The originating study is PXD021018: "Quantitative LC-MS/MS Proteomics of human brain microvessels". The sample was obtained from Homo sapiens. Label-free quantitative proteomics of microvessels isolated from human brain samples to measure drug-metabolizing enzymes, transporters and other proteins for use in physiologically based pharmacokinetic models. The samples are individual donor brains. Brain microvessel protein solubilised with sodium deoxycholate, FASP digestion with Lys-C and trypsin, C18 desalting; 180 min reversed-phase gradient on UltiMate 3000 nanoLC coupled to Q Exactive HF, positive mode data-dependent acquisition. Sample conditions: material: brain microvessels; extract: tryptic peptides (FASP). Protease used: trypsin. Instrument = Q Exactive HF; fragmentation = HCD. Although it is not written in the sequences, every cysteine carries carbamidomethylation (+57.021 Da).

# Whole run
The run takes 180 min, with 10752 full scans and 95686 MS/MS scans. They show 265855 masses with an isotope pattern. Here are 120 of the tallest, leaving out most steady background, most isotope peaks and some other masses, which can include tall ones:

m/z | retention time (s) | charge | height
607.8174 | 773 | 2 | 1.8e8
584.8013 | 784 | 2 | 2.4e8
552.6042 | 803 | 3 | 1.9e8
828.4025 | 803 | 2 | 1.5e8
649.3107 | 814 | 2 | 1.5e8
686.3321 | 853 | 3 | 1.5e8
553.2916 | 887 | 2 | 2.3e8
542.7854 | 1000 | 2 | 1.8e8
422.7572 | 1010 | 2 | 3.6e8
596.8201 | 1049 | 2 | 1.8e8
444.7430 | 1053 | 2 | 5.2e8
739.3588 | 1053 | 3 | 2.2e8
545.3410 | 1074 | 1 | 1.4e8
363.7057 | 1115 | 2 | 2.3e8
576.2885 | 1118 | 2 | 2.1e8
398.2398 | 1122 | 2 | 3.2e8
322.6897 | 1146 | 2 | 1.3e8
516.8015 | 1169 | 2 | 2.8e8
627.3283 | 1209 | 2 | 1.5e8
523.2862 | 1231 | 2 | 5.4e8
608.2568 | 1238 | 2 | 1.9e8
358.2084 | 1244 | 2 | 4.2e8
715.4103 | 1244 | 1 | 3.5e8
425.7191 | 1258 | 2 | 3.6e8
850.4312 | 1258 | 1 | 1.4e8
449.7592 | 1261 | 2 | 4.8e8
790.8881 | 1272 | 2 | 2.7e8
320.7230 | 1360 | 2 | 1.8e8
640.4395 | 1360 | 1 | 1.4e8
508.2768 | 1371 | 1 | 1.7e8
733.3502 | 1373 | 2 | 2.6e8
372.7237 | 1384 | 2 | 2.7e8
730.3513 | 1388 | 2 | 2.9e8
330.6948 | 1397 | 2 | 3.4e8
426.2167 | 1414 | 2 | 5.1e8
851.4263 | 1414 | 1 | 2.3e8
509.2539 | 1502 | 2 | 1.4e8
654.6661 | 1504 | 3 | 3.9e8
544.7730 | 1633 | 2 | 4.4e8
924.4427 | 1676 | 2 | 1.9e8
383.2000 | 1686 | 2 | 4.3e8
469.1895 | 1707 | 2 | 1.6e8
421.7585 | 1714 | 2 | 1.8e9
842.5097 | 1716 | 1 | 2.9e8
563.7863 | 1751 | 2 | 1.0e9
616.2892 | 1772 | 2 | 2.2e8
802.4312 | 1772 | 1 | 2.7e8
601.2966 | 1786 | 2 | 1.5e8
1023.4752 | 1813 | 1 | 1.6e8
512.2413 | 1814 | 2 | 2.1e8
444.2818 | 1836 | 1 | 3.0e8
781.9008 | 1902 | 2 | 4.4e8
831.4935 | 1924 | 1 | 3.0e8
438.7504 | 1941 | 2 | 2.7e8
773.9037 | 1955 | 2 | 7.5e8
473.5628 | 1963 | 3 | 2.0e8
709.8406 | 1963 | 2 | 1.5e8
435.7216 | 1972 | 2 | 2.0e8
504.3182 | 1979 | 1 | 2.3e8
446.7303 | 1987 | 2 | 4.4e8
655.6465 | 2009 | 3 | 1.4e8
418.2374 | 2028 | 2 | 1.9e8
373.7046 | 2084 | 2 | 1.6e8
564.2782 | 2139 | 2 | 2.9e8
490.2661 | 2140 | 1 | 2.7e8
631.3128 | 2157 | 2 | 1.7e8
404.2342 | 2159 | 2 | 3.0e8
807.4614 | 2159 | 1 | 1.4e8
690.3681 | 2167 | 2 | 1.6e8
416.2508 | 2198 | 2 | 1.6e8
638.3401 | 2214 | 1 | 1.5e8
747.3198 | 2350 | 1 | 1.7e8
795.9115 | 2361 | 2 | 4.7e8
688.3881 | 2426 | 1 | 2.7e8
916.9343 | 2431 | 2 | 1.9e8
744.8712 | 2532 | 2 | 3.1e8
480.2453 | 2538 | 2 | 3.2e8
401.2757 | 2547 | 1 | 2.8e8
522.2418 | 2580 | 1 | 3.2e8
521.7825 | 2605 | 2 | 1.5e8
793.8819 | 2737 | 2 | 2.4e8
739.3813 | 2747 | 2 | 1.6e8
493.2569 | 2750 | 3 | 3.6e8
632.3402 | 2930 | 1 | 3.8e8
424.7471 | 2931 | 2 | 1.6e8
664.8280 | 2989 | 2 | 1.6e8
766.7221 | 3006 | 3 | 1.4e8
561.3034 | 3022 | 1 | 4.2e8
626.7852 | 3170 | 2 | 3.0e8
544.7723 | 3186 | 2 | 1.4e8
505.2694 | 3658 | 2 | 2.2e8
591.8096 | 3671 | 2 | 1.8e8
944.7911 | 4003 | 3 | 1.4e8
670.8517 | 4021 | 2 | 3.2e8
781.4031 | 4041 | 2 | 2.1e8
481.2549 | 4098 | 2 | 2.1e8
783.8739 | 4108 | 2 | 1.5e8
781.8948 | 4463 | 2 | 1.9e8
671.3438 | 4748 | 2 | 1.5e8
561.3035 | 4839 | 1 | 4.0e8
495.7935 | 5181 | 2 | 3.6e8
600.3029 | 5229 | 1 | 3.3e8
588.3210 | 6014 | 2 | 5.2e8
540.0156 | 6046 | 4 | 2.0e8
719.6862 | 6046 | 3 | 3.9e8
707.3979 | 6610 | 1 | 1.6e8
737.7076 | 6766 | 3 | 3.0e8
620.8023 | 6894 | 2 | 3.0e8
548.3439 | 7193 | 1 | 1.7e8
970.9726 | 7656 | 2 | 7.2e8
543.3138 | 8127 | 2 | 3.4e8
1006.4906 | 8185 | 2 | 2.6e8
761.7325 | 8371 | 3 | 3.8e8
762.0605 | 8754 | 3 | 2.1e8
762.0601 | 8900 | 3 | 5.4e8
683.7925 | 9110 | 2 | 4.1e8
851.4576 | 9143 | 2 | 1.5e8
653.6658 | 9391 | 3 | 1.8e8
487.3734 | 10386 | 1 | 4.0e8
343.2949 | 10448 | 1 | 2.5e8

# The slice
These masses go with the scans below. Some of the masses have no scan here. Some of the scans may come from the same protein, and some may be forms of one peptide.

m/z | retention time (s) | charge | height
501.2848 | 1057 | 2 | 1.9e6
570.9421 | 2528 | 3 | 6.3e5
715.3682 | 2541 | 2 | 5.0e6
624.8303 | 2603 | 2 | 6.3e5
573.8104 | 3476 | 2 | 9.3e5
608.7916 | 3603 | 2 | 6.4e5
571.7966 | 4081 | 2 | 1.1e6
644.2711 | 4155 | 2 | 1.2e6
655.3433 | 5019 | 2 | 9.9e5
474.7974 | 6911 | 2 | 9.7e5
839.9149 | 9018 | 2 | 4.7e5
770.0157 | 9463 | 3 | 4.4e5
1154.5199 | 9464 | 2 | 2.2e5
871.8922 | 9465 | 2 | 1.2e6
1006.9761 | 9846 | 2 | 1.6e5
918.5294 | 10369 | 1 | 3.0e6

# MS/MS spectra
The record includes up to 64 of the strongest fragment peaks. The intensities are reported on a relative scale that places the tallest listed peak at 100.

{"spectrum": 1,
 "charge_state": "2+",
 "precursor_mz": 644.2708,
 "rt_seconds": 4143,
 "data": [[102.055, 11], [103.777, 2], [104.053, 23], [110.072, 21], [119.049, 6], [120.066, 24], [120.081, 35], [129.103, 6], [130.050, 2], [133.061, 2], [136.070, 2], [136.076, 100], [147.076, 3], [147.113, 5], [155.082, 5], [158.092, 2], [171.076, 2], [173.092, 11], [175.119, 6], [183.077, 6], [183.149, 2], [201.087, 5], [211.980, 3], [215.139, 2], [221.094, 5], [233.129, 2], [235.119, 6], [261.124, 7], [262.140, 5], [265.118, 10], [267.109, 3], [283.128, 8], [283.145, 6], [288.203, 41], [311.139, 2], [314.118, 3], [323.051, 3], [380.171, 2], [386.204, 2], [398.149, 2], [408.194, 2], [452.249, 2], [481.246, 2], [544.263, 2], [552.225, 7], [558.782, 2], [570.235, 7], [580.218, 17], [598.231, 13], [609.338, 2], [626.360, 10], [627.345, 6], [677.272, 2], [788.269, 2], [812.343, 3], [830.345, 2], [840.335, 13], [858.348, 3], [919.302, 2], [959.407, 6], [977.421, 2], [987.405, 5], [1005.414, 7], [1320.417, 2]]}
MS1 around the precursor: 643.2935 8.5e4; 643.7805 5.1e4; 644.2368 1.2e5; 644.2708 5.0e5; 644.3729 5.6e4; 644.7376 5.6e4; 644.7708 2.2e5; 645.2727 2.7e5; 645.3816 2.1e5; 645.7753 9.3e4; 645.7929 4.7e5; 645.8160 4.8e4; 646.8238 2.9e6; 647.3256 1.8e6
Fragment annotation: y1 +T at 120.066, y2 +Y at 283.128, b2 +EA at 201.087, b5 +MEH at 598.231, b7 +PY at 858.348, b8 +F at 1005.414, y2-H2O at 265.118, b2-H2O at 183.077, b3-H2O at 314.118, b5-H2O at 580.218, b6-H2O at 677.272, b7-H2O at 840.335, b8-H2O at 987.405, a1 at 102.055, a2 at 173.092, a5 at 570.235, a8 at 977.421, internal-PY-CO at 233.129, internal-HP at 235.119, internal-PY at 261.124, internal-EH at 267.109, internal-YF-CO at 283.145, internal-YF at 311.139, internal-MEH at 398.149, internal-PYF at 408.194, imm M at 104.053, imm H at 110.072, imm F at 120.081, imm Y at 136.076
What it could be:
#1 EAMEHPYFYT 99%
Protein: Casein kinase II subunit alpha (CSNK2A1, P68400) (or a close relative)

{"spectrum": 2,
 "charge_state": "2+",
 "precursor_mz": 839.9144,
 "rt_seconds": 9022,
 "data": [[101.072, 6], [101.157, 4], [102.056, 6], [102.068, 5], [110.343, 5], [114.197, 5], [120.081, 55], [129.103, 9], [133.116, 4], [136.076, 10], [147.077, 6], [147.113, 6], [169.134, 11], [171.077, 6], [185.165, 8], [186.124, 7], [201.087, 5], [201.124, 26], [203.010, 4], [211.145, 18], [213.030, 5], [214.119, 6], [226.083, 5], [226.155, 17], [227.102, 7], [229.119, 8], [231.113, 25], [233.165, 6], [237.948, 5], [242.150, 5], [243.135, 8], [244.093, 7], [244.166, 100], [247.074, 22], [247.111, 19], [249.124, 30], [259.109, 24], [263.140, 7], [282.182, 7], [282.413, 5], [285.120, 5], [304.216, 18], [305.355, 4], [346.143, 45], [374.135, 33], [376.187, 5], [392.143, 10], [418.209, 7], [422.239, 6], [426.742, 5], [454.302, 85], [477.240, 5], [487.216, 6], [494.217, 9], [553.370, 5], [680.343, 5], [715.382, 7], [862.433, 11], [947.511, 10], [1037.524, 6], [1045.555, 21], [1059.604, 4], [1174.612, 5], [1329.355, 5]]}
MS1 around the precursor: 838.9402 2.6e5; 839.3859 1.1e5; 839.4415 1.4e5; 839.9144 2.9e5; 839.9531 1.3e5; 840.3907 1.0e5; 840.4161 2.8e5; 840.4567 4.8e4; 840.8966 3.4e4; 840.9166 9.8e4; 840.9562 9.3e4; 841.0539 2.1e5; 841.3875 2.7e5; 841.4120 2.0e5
Fragment annotation: y1 +K at 147.113, y2 +P at 244.166, y4 +PL at 454.302, y5 +V at 553.370, y9 at 1045.555, b3 +EFD at 392.143, y1-H2O at 129.103, y2-H2O at 226.155, b2-H2O at 259.109, b3-H2O at 374.135, b4-H2O at 487.216, a1 at 102.056, a2 at 249.124, internal-EA at 201.087, internal-DL-CO at 201.124, internal-PL at 211.145, internal-DL at 229.119, internal-LE at 243.135, internal-YV at 263.140, internal-FDL at 376.187, imm F at 120.081, imm Y at 136.076
What it could be:
#1 EFDLEAEEYVPLPK 99%
Protein: RuvB-like 1 (RUVBL1, Q9Y265)

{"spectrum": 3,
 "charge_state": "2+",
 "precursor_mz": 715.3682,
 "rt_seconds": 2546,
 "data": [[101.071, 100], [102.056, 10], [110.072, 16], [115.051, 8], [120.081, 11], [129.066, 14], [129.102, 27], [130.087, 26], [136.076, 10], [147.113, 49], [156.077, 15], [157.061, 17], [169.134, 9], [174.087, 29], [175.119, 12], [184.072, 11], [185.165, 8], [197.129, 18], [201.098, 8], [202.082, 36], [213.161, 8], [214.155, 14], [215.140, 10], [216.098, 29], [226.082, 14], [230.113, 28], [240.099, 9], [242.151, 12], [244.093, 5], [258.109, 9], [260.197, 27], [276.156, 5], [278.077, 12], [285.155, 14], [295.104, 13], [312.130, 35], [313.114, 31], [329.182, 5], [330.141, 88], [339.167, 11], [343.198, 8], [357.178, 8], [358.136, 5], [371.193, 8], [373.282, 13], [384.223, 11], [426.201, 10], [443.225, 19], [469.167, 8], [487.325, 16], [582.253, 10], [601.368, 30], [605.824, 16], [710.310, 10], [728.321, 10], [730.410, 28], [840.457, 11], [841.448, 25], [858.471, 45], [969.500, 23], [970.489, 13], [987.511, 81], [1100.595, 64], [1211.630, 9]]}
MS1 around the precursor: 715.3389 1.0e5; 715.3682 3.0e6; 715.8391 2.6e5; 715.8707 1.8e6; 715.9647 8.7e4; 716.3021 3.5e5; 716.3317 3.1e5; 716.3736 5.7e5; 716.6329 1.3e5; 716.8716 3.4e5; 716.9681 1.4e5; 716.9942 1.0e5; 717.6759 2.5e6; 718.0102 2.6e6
Fragment annotation: y1 +K at 147.113, y2 +L at 260.197, y3 +L at 373.282, y4 +N at 487.325, y5 +N at 601.368, y6 +E at 730.410, y7 +Q at 858.471, y8 +E at 987.511, y9 +L at 1100.595, b2 +NS at 202.082, b3 +Q at 330.141, b4 +L at 443.225, y1-H2O at 129.102, y1-NH3 at 130.087, y7-H2O at 840.457, y7-NH3 at 841.448, y8-H2O at 969.500, y8-NH3 at 970.489, y10-NH3 at 1211.630, y10-H2O^2+ at 605.824, b2-H2O at 184.072, b3-H2O at 312.130, b3-NH3 at 313.114, b4-NH3 at 426.201, a2 at 174.087, internal-QL-CO at 214.155, internal-SQ at 216.098, internal-EN-H2O at 226.082, internal-EQ-CO at 230.113, internal-EQ-H2O at 240.099, internal-QL at 242.151, internal-EN at 244.093, internal-EQ at 258.109, internal-SQL at 329.182, internal-ENN at 358.136, internal-QLE at 371.193, imm Q at 101.071, imm E at 102.056
What it could be:
#1 NSQLEQENNLLK 99%
Protein: TSC22 domain family protein 1 (TSC22D1, Q15714)

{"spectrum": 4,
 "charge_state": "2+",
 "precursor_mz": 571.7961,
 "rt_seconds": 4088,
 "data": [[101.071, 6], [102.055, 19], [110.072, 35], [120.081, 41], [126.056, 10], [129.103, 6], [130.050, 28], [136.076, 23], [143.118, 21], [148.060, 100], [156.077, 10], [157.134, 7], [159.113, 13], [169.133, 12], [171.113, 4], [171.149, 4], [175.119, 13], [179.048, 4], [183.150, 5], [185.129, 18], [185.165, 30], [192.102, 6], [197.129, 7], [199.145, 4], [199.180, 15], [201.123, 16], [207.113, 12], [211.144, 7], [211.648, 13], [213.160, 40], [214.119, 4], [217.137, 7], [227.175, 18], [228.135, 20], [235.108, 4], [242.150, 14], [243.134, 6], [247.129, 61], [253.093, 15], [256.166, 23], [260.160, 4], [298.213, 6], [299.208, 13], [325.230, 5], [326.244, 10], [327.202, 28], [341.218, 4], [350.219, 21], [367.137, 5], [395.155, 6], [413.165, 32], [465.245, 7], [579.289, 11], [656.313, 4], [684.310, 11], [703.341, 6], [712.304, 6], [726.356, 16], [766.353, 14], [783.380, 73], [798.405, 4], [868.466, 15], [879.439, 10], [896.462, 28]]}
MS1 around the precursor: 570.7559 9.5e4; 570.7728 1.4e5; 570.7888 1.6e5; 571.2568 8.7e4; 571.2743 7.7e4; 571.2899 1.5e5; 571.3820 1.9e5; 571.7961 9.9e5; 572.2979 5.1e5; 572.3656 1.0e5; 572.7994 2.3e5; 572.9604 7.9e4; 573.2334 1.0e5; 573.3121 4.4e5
Fragment annotation: y1 +E at 148.060, y2 +V at 247.129, b2 +VI at 213.160, b3 +H at 350.219, b4 +D at 465.245, b5 +N at 579.289, b6 +F at 726.356, b7 +G at 783.380, b8 +I at 896.462, y1-H2O at 130.050, b7-NH3 at 766.353, b8-NH3 at 879.439, a2 at 185.165, a8 at 868.466, internal-GI-CO at 143.118, internal-GI at 171.113, internal-HD at 253.093, internal-HDN at 367.137, imm E at 102.055, imm H at 110.072, imm F at 120.081
What it could be:
#1 VIHDNFGIVE 99%
Protein: Glyceraldehyde-3-phosphate dehydrogenase (GAPDH, P04406)

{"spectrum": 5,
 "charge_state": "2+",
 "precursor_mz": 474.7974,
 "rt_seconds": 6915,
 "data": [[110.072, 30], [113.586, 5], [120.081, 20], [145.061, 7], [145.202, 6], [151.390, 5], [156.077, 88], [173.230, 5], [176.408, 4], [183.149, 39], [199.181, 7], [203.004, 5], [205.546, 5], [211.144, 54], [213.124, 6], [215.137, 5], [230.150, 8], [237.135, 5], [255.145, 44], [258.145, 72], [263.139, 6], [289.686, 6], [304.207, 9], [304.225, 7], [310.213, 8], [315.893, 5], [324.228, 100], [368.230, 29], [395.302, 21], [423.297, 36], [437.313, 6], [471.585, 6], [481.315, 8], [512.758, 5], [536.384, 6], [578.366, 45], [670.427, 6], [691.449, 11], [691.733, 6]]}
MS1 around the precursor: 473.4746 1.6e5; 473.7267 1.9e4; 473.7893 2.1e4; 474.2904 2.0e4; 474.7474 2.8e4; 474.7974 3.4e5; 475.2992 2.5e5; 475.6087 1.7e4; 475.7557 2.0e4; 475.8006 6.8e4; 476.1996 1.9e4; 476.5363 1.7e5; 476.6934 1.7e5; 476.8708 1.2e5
Fragment annotation: y1 +H at 156.077, y2 +V at 255.145, y3 +L at 368.230, y4 +I at 481.315, y5 +P at 578.366, y5^2+ at 289.686, y6 +L at 691.449, b2 +SG at 145.061, b3 +I at 258.145, y2-H2O at 237.135, a3 at 230.150, internal-LP-CO at 183.149, internal-LP at 211.144, internal-ILP at 324.228, internal-PILV at 423.297, internal-ILPI at 437.313, imm H at 110.072
What it could be:
#1 SGILPILVH 99%
Protein: Importin subunit alpha-3 (KPNA4, O00629)

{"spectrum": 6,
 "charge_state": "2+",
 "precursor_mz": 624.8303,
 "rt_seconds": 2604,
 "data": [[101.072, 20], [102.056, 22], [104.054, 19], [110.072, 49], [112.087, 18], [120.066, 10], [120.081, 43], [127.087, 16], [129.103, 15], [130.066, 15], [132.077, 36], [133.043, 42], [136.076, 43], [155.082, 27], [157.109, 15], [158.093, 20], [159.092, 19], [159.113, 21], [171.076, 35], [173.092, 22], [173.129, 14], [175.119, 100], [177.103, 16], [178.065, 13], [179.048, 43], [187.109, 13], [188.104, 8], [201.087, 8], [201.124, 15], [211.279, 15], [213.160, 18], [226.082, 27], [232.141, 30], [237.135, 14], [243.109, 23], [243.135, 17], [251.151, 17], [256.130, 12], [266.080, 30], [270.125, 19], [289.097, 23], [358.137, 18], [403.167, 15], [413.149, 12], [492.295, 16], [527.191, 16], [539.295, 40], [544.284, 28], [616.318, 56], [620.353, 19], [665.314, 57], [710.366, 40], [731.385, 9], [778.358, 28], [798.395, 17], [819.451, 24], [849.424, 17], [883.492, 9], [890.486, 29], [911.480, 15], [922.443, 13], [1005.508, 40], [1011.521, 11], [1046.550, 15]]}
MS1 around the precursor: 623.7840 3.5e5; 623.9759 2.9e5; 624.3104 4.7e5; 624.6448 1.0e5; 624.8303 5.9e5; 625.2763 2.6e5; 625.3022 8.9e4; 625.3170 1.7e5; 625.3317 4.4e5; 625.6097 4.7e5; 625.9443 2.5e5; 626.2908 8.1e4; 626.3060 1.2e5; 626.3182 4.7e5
Fragment annotation: y1 +R at 175.119, y5 at 710.366, y7 +PD at 922.443, b5 at 539.295, b7 +QM at 798.395, b8 +L at 911.480, y1-H2O at 157.109, y1-NH3 at 158.093, precursor-NH3^2+ at 616.318, imm Q at 101.072, imm M at 104.054, imm R-NH3 at 112.087, imm Y at 136.076
What it could be:
#1 RGLPDQMLYR 98%
Protein: Cytochrome c oxidase subunit 7A2-like, mitochondrial (COX7A2L, O14548)
Probably mixed in: NQDAAQQFLGR, 2+, precursor 624.31. Ions: y2 at 232.141, b2 at 243.109, b3 at 358.137, y4 at 492.295, y5 at 620.353, y7 at 819.451, y8 at 890.486, y9 at 1005.508

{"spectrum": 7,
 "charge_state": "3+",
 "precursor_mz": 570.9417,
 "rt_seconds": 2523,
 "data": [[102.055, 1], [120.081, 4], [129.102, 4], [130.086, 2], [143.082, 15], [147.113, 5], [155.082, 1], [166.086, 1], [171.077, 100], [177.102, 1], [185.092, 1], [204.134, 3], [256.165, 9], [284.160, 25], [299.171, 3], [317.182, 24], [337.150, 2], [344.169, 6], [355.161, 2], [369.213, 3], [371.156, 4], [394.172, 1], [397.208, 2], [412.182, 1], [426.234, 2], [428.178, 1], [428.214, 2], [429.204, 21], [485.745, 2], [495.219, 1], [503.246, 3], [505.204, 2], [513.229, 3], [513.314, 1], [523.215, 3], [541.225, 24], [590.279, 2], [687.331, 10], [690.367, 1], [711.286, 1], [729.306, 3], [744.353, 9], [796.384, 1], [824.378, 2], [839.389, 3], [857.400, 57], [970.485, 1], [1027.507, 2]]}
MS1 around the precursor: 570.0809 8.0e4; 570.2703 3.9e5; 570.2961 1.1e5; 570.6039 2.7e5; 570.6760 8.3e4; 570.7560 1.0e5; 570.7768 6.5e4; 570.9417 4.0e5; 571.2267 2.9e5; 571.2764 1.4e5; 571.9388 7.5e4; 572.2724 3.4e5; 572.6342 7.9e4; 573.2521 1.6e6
Fragment annotation: none
What it could be: none found

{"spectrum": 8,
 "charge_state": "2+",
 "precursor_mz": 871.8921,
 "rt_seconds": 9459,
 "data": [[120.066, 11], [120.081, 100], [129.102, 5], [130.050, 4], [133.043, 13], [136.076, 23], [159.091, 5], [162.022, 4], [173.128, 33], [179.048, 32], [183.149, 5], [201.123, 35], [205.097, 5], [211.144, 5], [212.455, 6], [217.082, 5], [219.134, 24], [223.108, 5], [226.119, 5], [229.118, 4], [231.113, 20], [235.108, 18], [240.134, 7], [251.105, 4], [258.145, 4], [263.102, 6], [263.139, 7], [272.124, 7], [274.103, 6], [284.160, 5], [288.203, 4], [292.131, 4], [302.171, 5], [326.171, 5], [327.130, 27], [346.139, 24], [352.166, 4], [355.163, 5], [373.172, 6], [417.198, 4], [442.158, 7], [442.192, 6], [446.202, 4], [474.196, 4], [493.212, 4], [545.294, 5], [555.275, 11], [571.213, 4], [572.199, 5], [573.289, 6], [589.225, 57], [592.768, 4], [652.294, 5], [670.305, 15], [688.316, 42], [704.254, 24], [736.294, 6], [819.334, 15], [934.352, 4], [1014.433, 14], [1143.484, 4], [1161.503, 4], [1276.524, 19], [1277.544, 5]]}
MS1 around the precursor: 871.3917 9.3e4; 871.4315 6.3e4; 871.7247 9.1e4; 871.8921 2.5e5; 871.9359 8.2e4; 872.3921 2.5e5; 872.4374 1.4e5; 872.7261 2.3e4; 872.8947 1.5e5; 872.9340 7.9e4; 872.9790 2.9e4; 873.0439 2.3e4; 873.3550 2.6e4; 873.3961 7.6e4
Fragment annotation: y1 +T at 120.066, y2 +V at 219.134, b3 +VGD at 272.124, b4 +T at 373.172, b6 +SL at 573.289, b7 +D at 688.316, b10 +PND at 1014.433, b11 +F at 1161.503, b12 +D at 1276.524, y2-H2O at 201.123, y3-H2O at 302.171, b4-H2O at 355.163, b5-H2O at 442.192, b6-H2O at 555.275, b7-H2O at 670.305, b11-H2O at 1143.484, a2 at 129.102, a6 at 545.294, internal-DT at 217.082, internal-LD at 229.118, internal-DF-CO at 235.108, internal-DF at 263.102, internal-GDT at 274.103, internal-LDP at 326.171, internal-DPN at 327.130, internal-DTSL at 417.198, internal-DPND at 442.158, internal-PNDF at 474.196, internal-PNDFD at 589.225, internal-PNDFDF at 736.294, imm F at 120.081
What it could be:
#1 VGDTSLDPNDFDFTVT 99%
Protein: Methyl-CpG-binding protein 2 (MECP2, P51608)

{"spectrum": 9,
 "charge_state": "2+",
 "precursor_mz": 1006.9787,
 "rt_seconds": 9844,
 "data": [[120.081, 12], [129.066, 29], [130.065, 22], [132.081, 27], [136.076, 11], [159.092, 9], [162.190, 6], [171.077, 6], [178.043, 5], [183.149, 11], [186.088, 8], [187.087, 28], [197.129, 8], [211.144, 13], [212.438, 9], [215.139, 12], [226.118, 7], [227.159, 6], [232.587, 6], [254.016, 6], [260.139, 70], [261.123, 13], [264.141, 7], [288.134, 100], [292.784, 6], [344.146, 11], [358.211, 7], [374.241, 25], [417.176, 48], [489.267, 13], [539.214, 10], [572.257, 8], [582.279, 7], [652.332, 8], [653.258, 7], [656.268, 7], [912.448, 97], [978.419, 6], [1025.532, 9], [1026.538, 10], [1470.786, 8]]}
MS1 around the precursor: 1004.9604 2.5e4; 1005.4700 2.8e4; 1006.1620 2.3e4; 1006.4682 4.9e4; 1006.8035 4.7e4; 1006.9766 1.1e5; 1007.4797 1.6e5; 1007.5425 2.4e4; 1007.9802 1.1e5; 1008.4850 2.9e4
Fragment annotation: y3 +NLK at 374.241, y4 +D at 489.267, y5 +Y at 652.332, y7 +PY at 912.448, y8 +I at 1025.532, b2 +TW at 288.134, b3 +E at 417.176, a2 at 260.139, internal-IP-CO at 183.149, internal-IP at 211.144, internal-PY at 261.123, internal-IDD at 344.146, internal-PYYD at 539.214, internal-PYYDN at 653.258, imm Y at 136.076, imm W at 159.092, y8 13C at 1026.538
What it could be:
#1 TWEIDDIDIPYYDNLK 90%
Protein: Chromodomain-helicase-DNA-binding protein 5 (CHD5, Q8TDI0)

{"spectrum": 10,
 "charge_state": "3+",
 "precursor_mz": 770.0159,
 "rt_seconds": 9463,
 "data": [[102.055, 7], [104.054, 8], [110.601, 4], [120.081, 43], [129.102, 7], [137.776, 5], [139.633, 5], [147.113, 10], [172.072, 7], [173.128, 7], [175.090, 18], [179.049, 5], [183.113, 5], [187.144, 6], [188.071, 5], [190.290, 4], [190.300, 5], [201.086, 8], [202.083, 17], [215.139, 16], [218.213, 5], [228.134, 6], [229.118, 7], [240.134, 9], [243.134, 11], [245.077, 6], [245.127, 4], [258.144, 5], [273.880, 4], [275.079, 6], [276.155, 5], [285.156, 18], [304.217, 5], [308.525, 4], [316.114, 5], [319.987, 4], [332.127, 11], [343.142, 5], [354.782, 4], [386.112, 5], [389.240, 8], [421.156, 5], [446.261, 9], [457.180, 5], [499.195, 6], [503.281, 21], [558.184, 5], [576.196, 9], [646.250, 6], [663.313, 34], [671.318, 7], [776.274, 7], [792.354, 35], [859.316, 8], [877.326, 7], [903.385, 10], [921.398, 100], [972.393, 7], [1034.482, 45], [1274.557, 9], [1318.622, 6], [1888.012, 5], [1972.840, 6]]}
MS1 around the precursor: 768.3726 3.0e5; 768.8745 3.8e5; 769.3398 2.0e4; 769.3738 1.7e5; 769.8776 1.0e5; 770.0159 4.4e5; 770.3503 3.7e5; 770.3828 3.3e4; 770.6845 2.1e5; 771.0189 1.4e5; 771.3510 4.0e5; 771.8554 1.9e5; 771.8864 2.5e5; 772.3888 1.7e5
Fragment annotation: y1 +K at 147.113, y2 +E at 276.155, y3 +L at 389.240, y4 +G at 446.261, y5 +G at 503.281, y6 +C at 663.313, y7 +E at 792.354, y8 +E at 921.398, y9 +I at 1034.482, y12 +GNL at 1318.622, b3 +MAE at 332.127, b5 +DE at 576.196, b7 +AE at 776.274, b8 +T at 877.326, b12 at 1274.557, y1-H2O at 129.102, y2-H2O at 258.144, y8-H2O at 903.385, b5-H2O at 558.184, b8-H2O at 859.316, b9-H2O at 972.393, a2 at 175.090, internal-GN at 172.072, internal-TI-CO at 187.144, internal-AE at 201.086, internal-TI at 215.139, internal-NL at 228.134, internal-IE at 243.134, internal-ED at 245.077, internal-CGG at 275.079, internal-IGN at 285.156, internal-AED at 316.114, imm E at 102.055, imm M at 104.054
What it could be:
#1 MAEDEAETIGNLIEECGGLEK 99%
Protein: Importin subunit alpha-3 (KPNA4, O00629)

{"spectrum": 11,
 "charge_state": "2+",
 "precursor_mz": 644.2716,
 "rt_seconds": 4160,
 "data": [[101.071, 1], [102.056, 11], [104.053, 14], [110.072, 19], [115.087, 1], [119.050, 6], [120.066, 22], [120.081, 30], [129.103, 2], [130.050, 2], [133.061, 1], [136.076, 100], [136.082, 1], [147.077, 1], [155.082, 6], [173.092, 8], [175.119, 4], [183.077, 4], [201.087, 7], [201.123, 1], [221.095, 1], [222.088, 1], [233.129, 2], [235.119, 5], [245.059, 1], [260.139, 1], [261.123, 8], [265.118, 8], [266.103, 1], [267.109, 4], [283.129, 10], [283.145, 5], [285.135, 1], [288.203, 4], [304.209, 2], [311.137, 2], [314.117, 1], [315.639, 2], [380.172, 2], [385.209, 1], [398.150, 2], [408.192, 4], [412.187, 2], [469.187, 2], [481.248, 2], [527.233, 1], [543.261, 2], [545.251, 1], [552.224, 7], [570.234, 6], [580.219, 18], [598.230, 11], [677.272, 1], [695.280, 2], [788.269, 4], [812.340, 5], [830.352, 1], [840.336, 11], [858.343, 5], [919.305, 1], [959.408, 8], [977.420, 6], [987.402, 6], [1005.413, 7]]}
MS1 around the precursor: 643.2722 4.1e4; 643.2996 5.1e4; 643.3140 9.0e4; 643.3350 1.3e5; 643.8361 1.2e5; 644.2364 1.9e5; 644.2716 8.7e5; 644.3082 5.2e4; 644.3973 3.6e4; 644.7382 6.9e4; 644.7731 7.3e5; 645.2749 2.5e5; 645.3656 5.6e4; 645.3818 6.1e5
Same precursor as scan 1 and at about the same time. The peaks in common include that scan's b2, b5, b7, b8, y1 and y2.
Fragment annotation: y1 +T at 120.066, y2 +Y at 283.129, b2 +EA at 201.087, b5 +MEH at 598.230, b6 +P at 695.280, b7 +Y at 858.343, b8 +F at 1005.413, y2-H2O at 265.118, y3-H2O at 412.187, b2-H2O at 183.077, b3-H2O at 314.117, b5-H2O at 580.219, b6-H2O at 677.272, b7-H2O at 840.336, b8-H2O at 987.402, a1 at 102.056, a2 at 173.092, a5 at 570.234, a7 at 830.352, a8 at 977.420, internal-PY-CO at 233.129, internal-HP at 235.119, internal-PY at 261.123, internal-EH at 267.109, internal-YF-CO at 283.145, internal-YF at 311.137, internal-MEH at 398.150, internal-PYF at 408.192, internal-AMEH at 469.187, internal-HPYF at 545.251, imm M at 104.053, imm H at 110.072, imm F at 120.081, imm Y at 136.076
What it could be:
#1 EAMEHPYFYT 98%
Protein: Casein kinase II subunit alpha (CSNK2A1, P68400) (or a close relative)

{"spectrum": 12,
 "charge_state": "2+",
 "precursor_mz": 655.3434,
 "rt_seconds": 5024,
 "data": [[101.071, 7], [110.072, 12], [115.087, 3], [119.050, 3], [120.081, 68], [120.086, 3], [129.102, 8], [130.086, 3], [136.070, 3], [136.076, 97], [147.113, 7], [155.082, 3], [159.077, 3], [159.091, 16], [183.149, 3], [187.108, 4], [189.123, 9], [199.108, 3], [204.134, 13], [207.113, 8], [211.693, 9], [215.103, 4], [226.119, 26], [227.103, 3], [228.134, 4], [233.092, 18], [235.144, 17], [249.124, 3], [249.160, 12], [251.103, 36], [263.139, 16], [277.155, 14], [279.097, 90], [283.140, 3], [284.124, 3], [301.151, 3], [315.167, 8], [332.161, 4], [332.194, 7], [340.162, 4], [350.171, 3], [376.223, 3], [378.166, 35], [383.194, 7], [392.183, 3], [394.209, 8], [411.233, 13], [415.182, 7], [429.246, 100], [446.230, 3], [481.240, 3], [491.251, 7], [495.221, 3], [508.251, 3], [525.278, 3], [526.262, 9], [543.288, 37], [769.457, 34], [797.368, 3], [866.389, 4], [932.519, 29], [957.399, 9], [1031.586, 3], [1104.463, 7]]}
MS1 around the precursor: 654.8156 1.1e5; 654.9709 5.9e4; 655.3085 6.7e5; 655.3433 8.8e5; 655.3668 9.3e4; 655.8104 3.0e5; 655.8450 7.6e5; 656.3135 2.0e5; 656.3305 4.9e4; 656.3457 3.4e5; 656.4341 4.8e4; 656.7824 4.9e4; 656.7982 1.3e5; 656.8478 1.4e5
Fragment annotation: y1 +K at 147.113, y2 +G at 204.134, y3 +Q at 332.194, y4 +P at 429.246, y5 +N at 543.288, y7 +LI at 769.457, y8 +Y at 932.519, y9 +V at 1031.586, b2 +YD at 279.097, b3 +V at 378.166, y1-H2O at 129.102, y1-NH3 at 130.086, y2-NH3 at 187.108, y3-NH3 at 315.167, y4-H2O at 411.233, y5-NH3 at 526.262, a2 at 251.103, a3 at 350.171, internal-DV at 215.103, internal-PQ at 226.119, internal-IN at 228.134, internal-VY-CO at 235.144, internal-YL-CO at 249.160, internal-VY at 263.139, internal-YL at 277.155, internal-PQG at 283.140, internal-NPQ at 340.162, internal-VYL at 376.223, internal-DVYL at 491.251, imm Q at 101.071, imm Y at 136.076
What it could be:
#1 YDVYLINPQGK 99%
Protein: Methyl-CpG-binding protein 2 (MECP2, P51608)

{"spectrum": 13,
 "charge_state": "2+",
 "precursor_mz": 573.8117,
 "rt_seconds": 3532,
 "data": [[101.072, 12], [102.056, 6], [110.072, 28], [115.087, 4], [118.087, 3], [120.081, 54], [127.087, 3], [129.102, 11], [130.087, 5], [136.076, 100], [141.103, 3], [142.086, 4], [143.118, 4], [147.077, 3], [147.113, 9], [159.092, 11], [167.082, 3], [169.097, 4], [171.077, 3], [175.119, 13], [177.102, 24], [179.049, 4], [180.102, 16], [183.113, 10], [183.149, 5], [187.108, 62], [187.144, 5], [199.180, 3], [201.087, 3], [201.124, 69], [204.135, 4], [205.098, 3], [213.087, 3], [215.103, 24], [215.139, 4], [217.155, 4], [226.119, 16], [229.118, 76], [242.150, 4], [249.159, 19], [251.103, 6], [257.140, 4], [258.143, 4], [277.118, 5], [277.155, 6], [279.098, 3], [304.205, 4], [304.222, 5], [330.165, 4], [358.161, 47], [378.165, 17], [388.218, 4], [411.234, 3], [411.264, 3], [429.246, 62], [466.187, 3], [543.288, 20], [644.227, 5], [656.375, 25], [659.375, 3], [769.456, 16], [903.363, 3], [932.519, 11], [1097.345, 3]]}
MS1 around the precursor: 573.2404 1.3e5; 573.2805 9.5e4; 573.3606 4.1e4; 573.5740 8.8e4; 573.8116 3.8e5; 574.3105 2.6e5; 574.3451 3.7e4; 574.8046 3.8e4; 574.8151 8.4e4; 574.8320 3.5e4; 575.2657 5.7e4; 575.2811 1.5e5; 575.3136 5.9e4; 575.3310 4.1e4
Against scan 12, this peptide measures about 163.06 Da lighter. The peaks in common include scan 12's y1, y2, y4, y5, y7 and y8. Moved by the same mass: scan 12's b3 to 215.103 (b2 here).
Fragment annotation: y1 +K at 147.113, y2 +G at 204.135, y4 +PQ at 429.246, y5 +N at 543.288, y6 +I at 656.375, y7 +L at 769.456, y8 +Y at 932.519, b2 +DV at 215.103, b3 +Y at 378.165, y1-H2O at 129.102, y1-NH3 at 130.087, y4-H2O at 411.234, a2 at 187.108, imm Q at 101.072, imm Y at 136.076
What it could be:
#1 DVYLINPQGK 99%
Protein: Methyl-CpG-binding protein 2 (MECP2, P51608)

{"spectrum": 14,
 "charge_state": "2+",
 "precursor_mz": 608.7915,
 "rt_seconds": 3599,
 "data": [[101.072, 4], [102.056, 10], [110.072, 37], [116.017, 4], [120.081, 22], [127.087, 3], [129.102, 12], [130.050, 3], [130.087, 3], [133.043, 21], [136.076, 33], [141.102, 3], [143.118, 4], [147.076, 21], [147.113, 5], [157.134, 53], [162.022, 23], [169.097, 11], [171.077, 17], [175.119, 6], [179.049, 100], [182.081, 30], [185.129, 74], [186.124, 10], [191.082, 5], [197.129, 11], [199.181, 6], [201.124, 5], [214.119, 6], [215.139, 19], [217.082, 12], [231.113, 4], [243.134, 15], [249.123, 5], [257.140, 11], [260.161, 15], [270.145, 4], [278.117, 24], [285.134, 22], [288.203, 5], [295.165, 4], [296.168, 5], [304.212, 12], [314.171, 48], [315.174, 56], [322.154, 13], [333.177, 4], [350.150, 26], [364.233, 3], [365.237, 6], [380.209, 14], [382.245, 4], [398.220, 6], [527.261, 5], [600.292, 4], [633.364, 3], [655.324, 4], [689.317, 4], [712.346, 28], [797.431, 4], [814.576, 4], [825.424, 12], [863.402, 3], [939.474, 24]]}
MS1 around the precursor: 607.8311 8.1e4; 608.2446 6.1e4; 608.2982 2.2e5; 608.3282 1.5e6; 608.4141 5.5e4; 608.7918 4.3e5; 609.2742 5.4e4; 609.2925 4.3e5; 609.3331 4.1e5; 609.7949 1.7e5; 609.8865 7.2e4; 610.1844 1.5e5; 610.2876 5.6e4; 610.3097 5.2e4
Fragment annotation: y1 +C at 179.049, y2 +V at 278.117, b2 +HF at 285.134, b3 +I at 398.220, b4 +E at 527.261, b5 +Q at 655.324, b6 +G at 712.346, b7 +I at 825.424, b8 +N at 939.474, b3-H2O at 380.209, a2 at 257.140, a7 at 797.431, imm Q at 101.072, imm E at 102.056, imm H at 110.072, imm F at 120.081, imm C(cam) at 133.043
What it could be:
#1 HFIEQGINVC 99%
Protein: Aspartate aminotransferase, mitochondrial (GOT2, P00505)

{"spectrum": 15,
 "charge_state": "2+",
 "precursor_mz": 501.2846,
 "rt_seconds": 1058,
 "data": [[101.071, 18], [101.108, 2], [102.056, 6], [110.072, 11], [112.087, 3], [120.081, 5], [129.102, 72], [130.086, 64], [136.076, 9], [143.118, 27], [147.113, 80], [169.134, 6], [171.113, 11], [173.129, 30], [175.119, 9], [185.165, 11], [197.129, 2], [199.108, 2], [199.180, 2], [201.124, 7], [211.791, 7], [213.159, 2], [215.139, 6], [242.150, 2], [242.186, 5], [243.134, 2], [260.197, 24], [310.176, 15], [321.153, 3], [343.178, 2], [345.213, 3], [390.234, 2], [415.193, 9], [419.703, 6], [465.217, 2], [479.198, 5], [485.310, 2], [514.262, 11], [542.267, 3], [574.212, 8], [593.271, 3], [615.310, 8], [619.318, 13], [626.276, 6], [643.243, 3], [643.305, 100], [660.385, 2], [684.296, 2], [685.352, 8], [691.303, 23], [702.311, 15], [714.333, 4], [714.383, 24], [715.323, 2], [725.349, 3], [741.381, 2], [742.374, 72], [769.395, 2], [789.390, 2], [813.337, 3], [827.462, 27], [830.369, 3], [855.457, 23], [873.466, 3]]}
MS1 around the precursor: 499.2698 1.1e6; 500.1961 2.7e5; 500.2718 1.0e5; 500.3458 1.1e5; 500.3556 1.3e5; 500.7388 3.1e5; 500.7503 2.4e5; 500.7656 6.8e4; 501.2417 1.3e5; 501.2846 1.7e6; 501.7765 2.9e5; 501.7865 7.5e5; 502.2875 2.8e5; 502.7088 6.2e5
Fragment annotation: y1 +K at 147.113, y2 +L at 260.197, b3 +REE at 415.193, b4 +V at 514.262, b5 +E at 643.305, b6 +V at 742.374, b7 +L at 855.457, y1-H2O at 129.102, y1-NH3 at 130.086, y2-H2O at 242.186, b5-NH3 at 626.276, b6-NH3 at 725.349, a5 at 615.310, a6 at 714.383, a7 at 827.462, internal-VL-CO at 185.165, internal-VL at 213.159, imm K at 101.108, imm E at 102.056, imm R-NH3 at 112.087
What it could be:
#1 REEVEVLK 99%
Protein: TSC22 domain family protein 1 (TSC22D1, Q15714) (or a close relative)

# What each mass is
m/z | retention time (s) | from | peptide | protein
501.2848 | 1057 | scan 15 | REEVEVLK | TSC22D1 (or a close relative)
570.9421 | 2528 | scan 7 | unknown | -
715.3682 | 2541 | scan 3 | NSQLEQENNLLK | TSC22D1
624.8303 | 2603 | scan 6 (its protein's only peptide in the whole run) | RGLPDQMLYR | COX7A2L (rests on one peptide)
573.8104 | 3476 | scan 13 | DVYLINPQGK | MECP2
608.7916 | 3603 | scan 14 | HFIEQGINVC | GOT2
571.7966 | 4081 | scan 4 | VIHDNFGIVE | GAPDH
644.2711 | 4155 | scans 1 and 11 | EAMEHPYFYT | CSNK2A1 (or a close relative)
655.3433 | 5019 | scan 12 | YDVYLINPQGK | MECP2
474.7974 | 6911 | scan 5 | SGILPILVH | KPNA4
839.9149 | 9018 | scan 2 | EFDLEAEEYVPLPK | RUVBL1
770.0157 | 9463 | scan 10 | MAEDEAETIGNLIEECGGLEK | KPNA4
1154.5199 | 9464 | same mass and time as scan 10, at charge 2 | MAEDEAETIGNLIEECGGLEK | KPNA4
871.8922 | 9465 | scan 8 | VGDTSLDPNDFDFTVT | MECP2
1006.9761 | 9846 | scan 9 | TWEIDDIDIPYYDNLK | CHD5
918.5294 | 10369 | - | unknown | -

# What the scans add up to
- Scans 3 and 15: 2 peptides of TSC22 domain family protein 1 (TSC22D1, Q15714). These scans cover residues 1000-1007 and 1017-1028 of its 1073 residues. 1 of the peptides could also come from a close relative.
- Scans 5 and 10: 2 peptides of Importin subunit alpha-3 (KPNA4, O00629). These scans cover residues 113-121 and 441-461 of its 521 residues.
- Scans 8, 12 and 13: 3 peptides of Methyl-CpG-binding protein 2 (MECP2, P51608). These scans cover residues 120-130 and 145-160 of its 486 residues.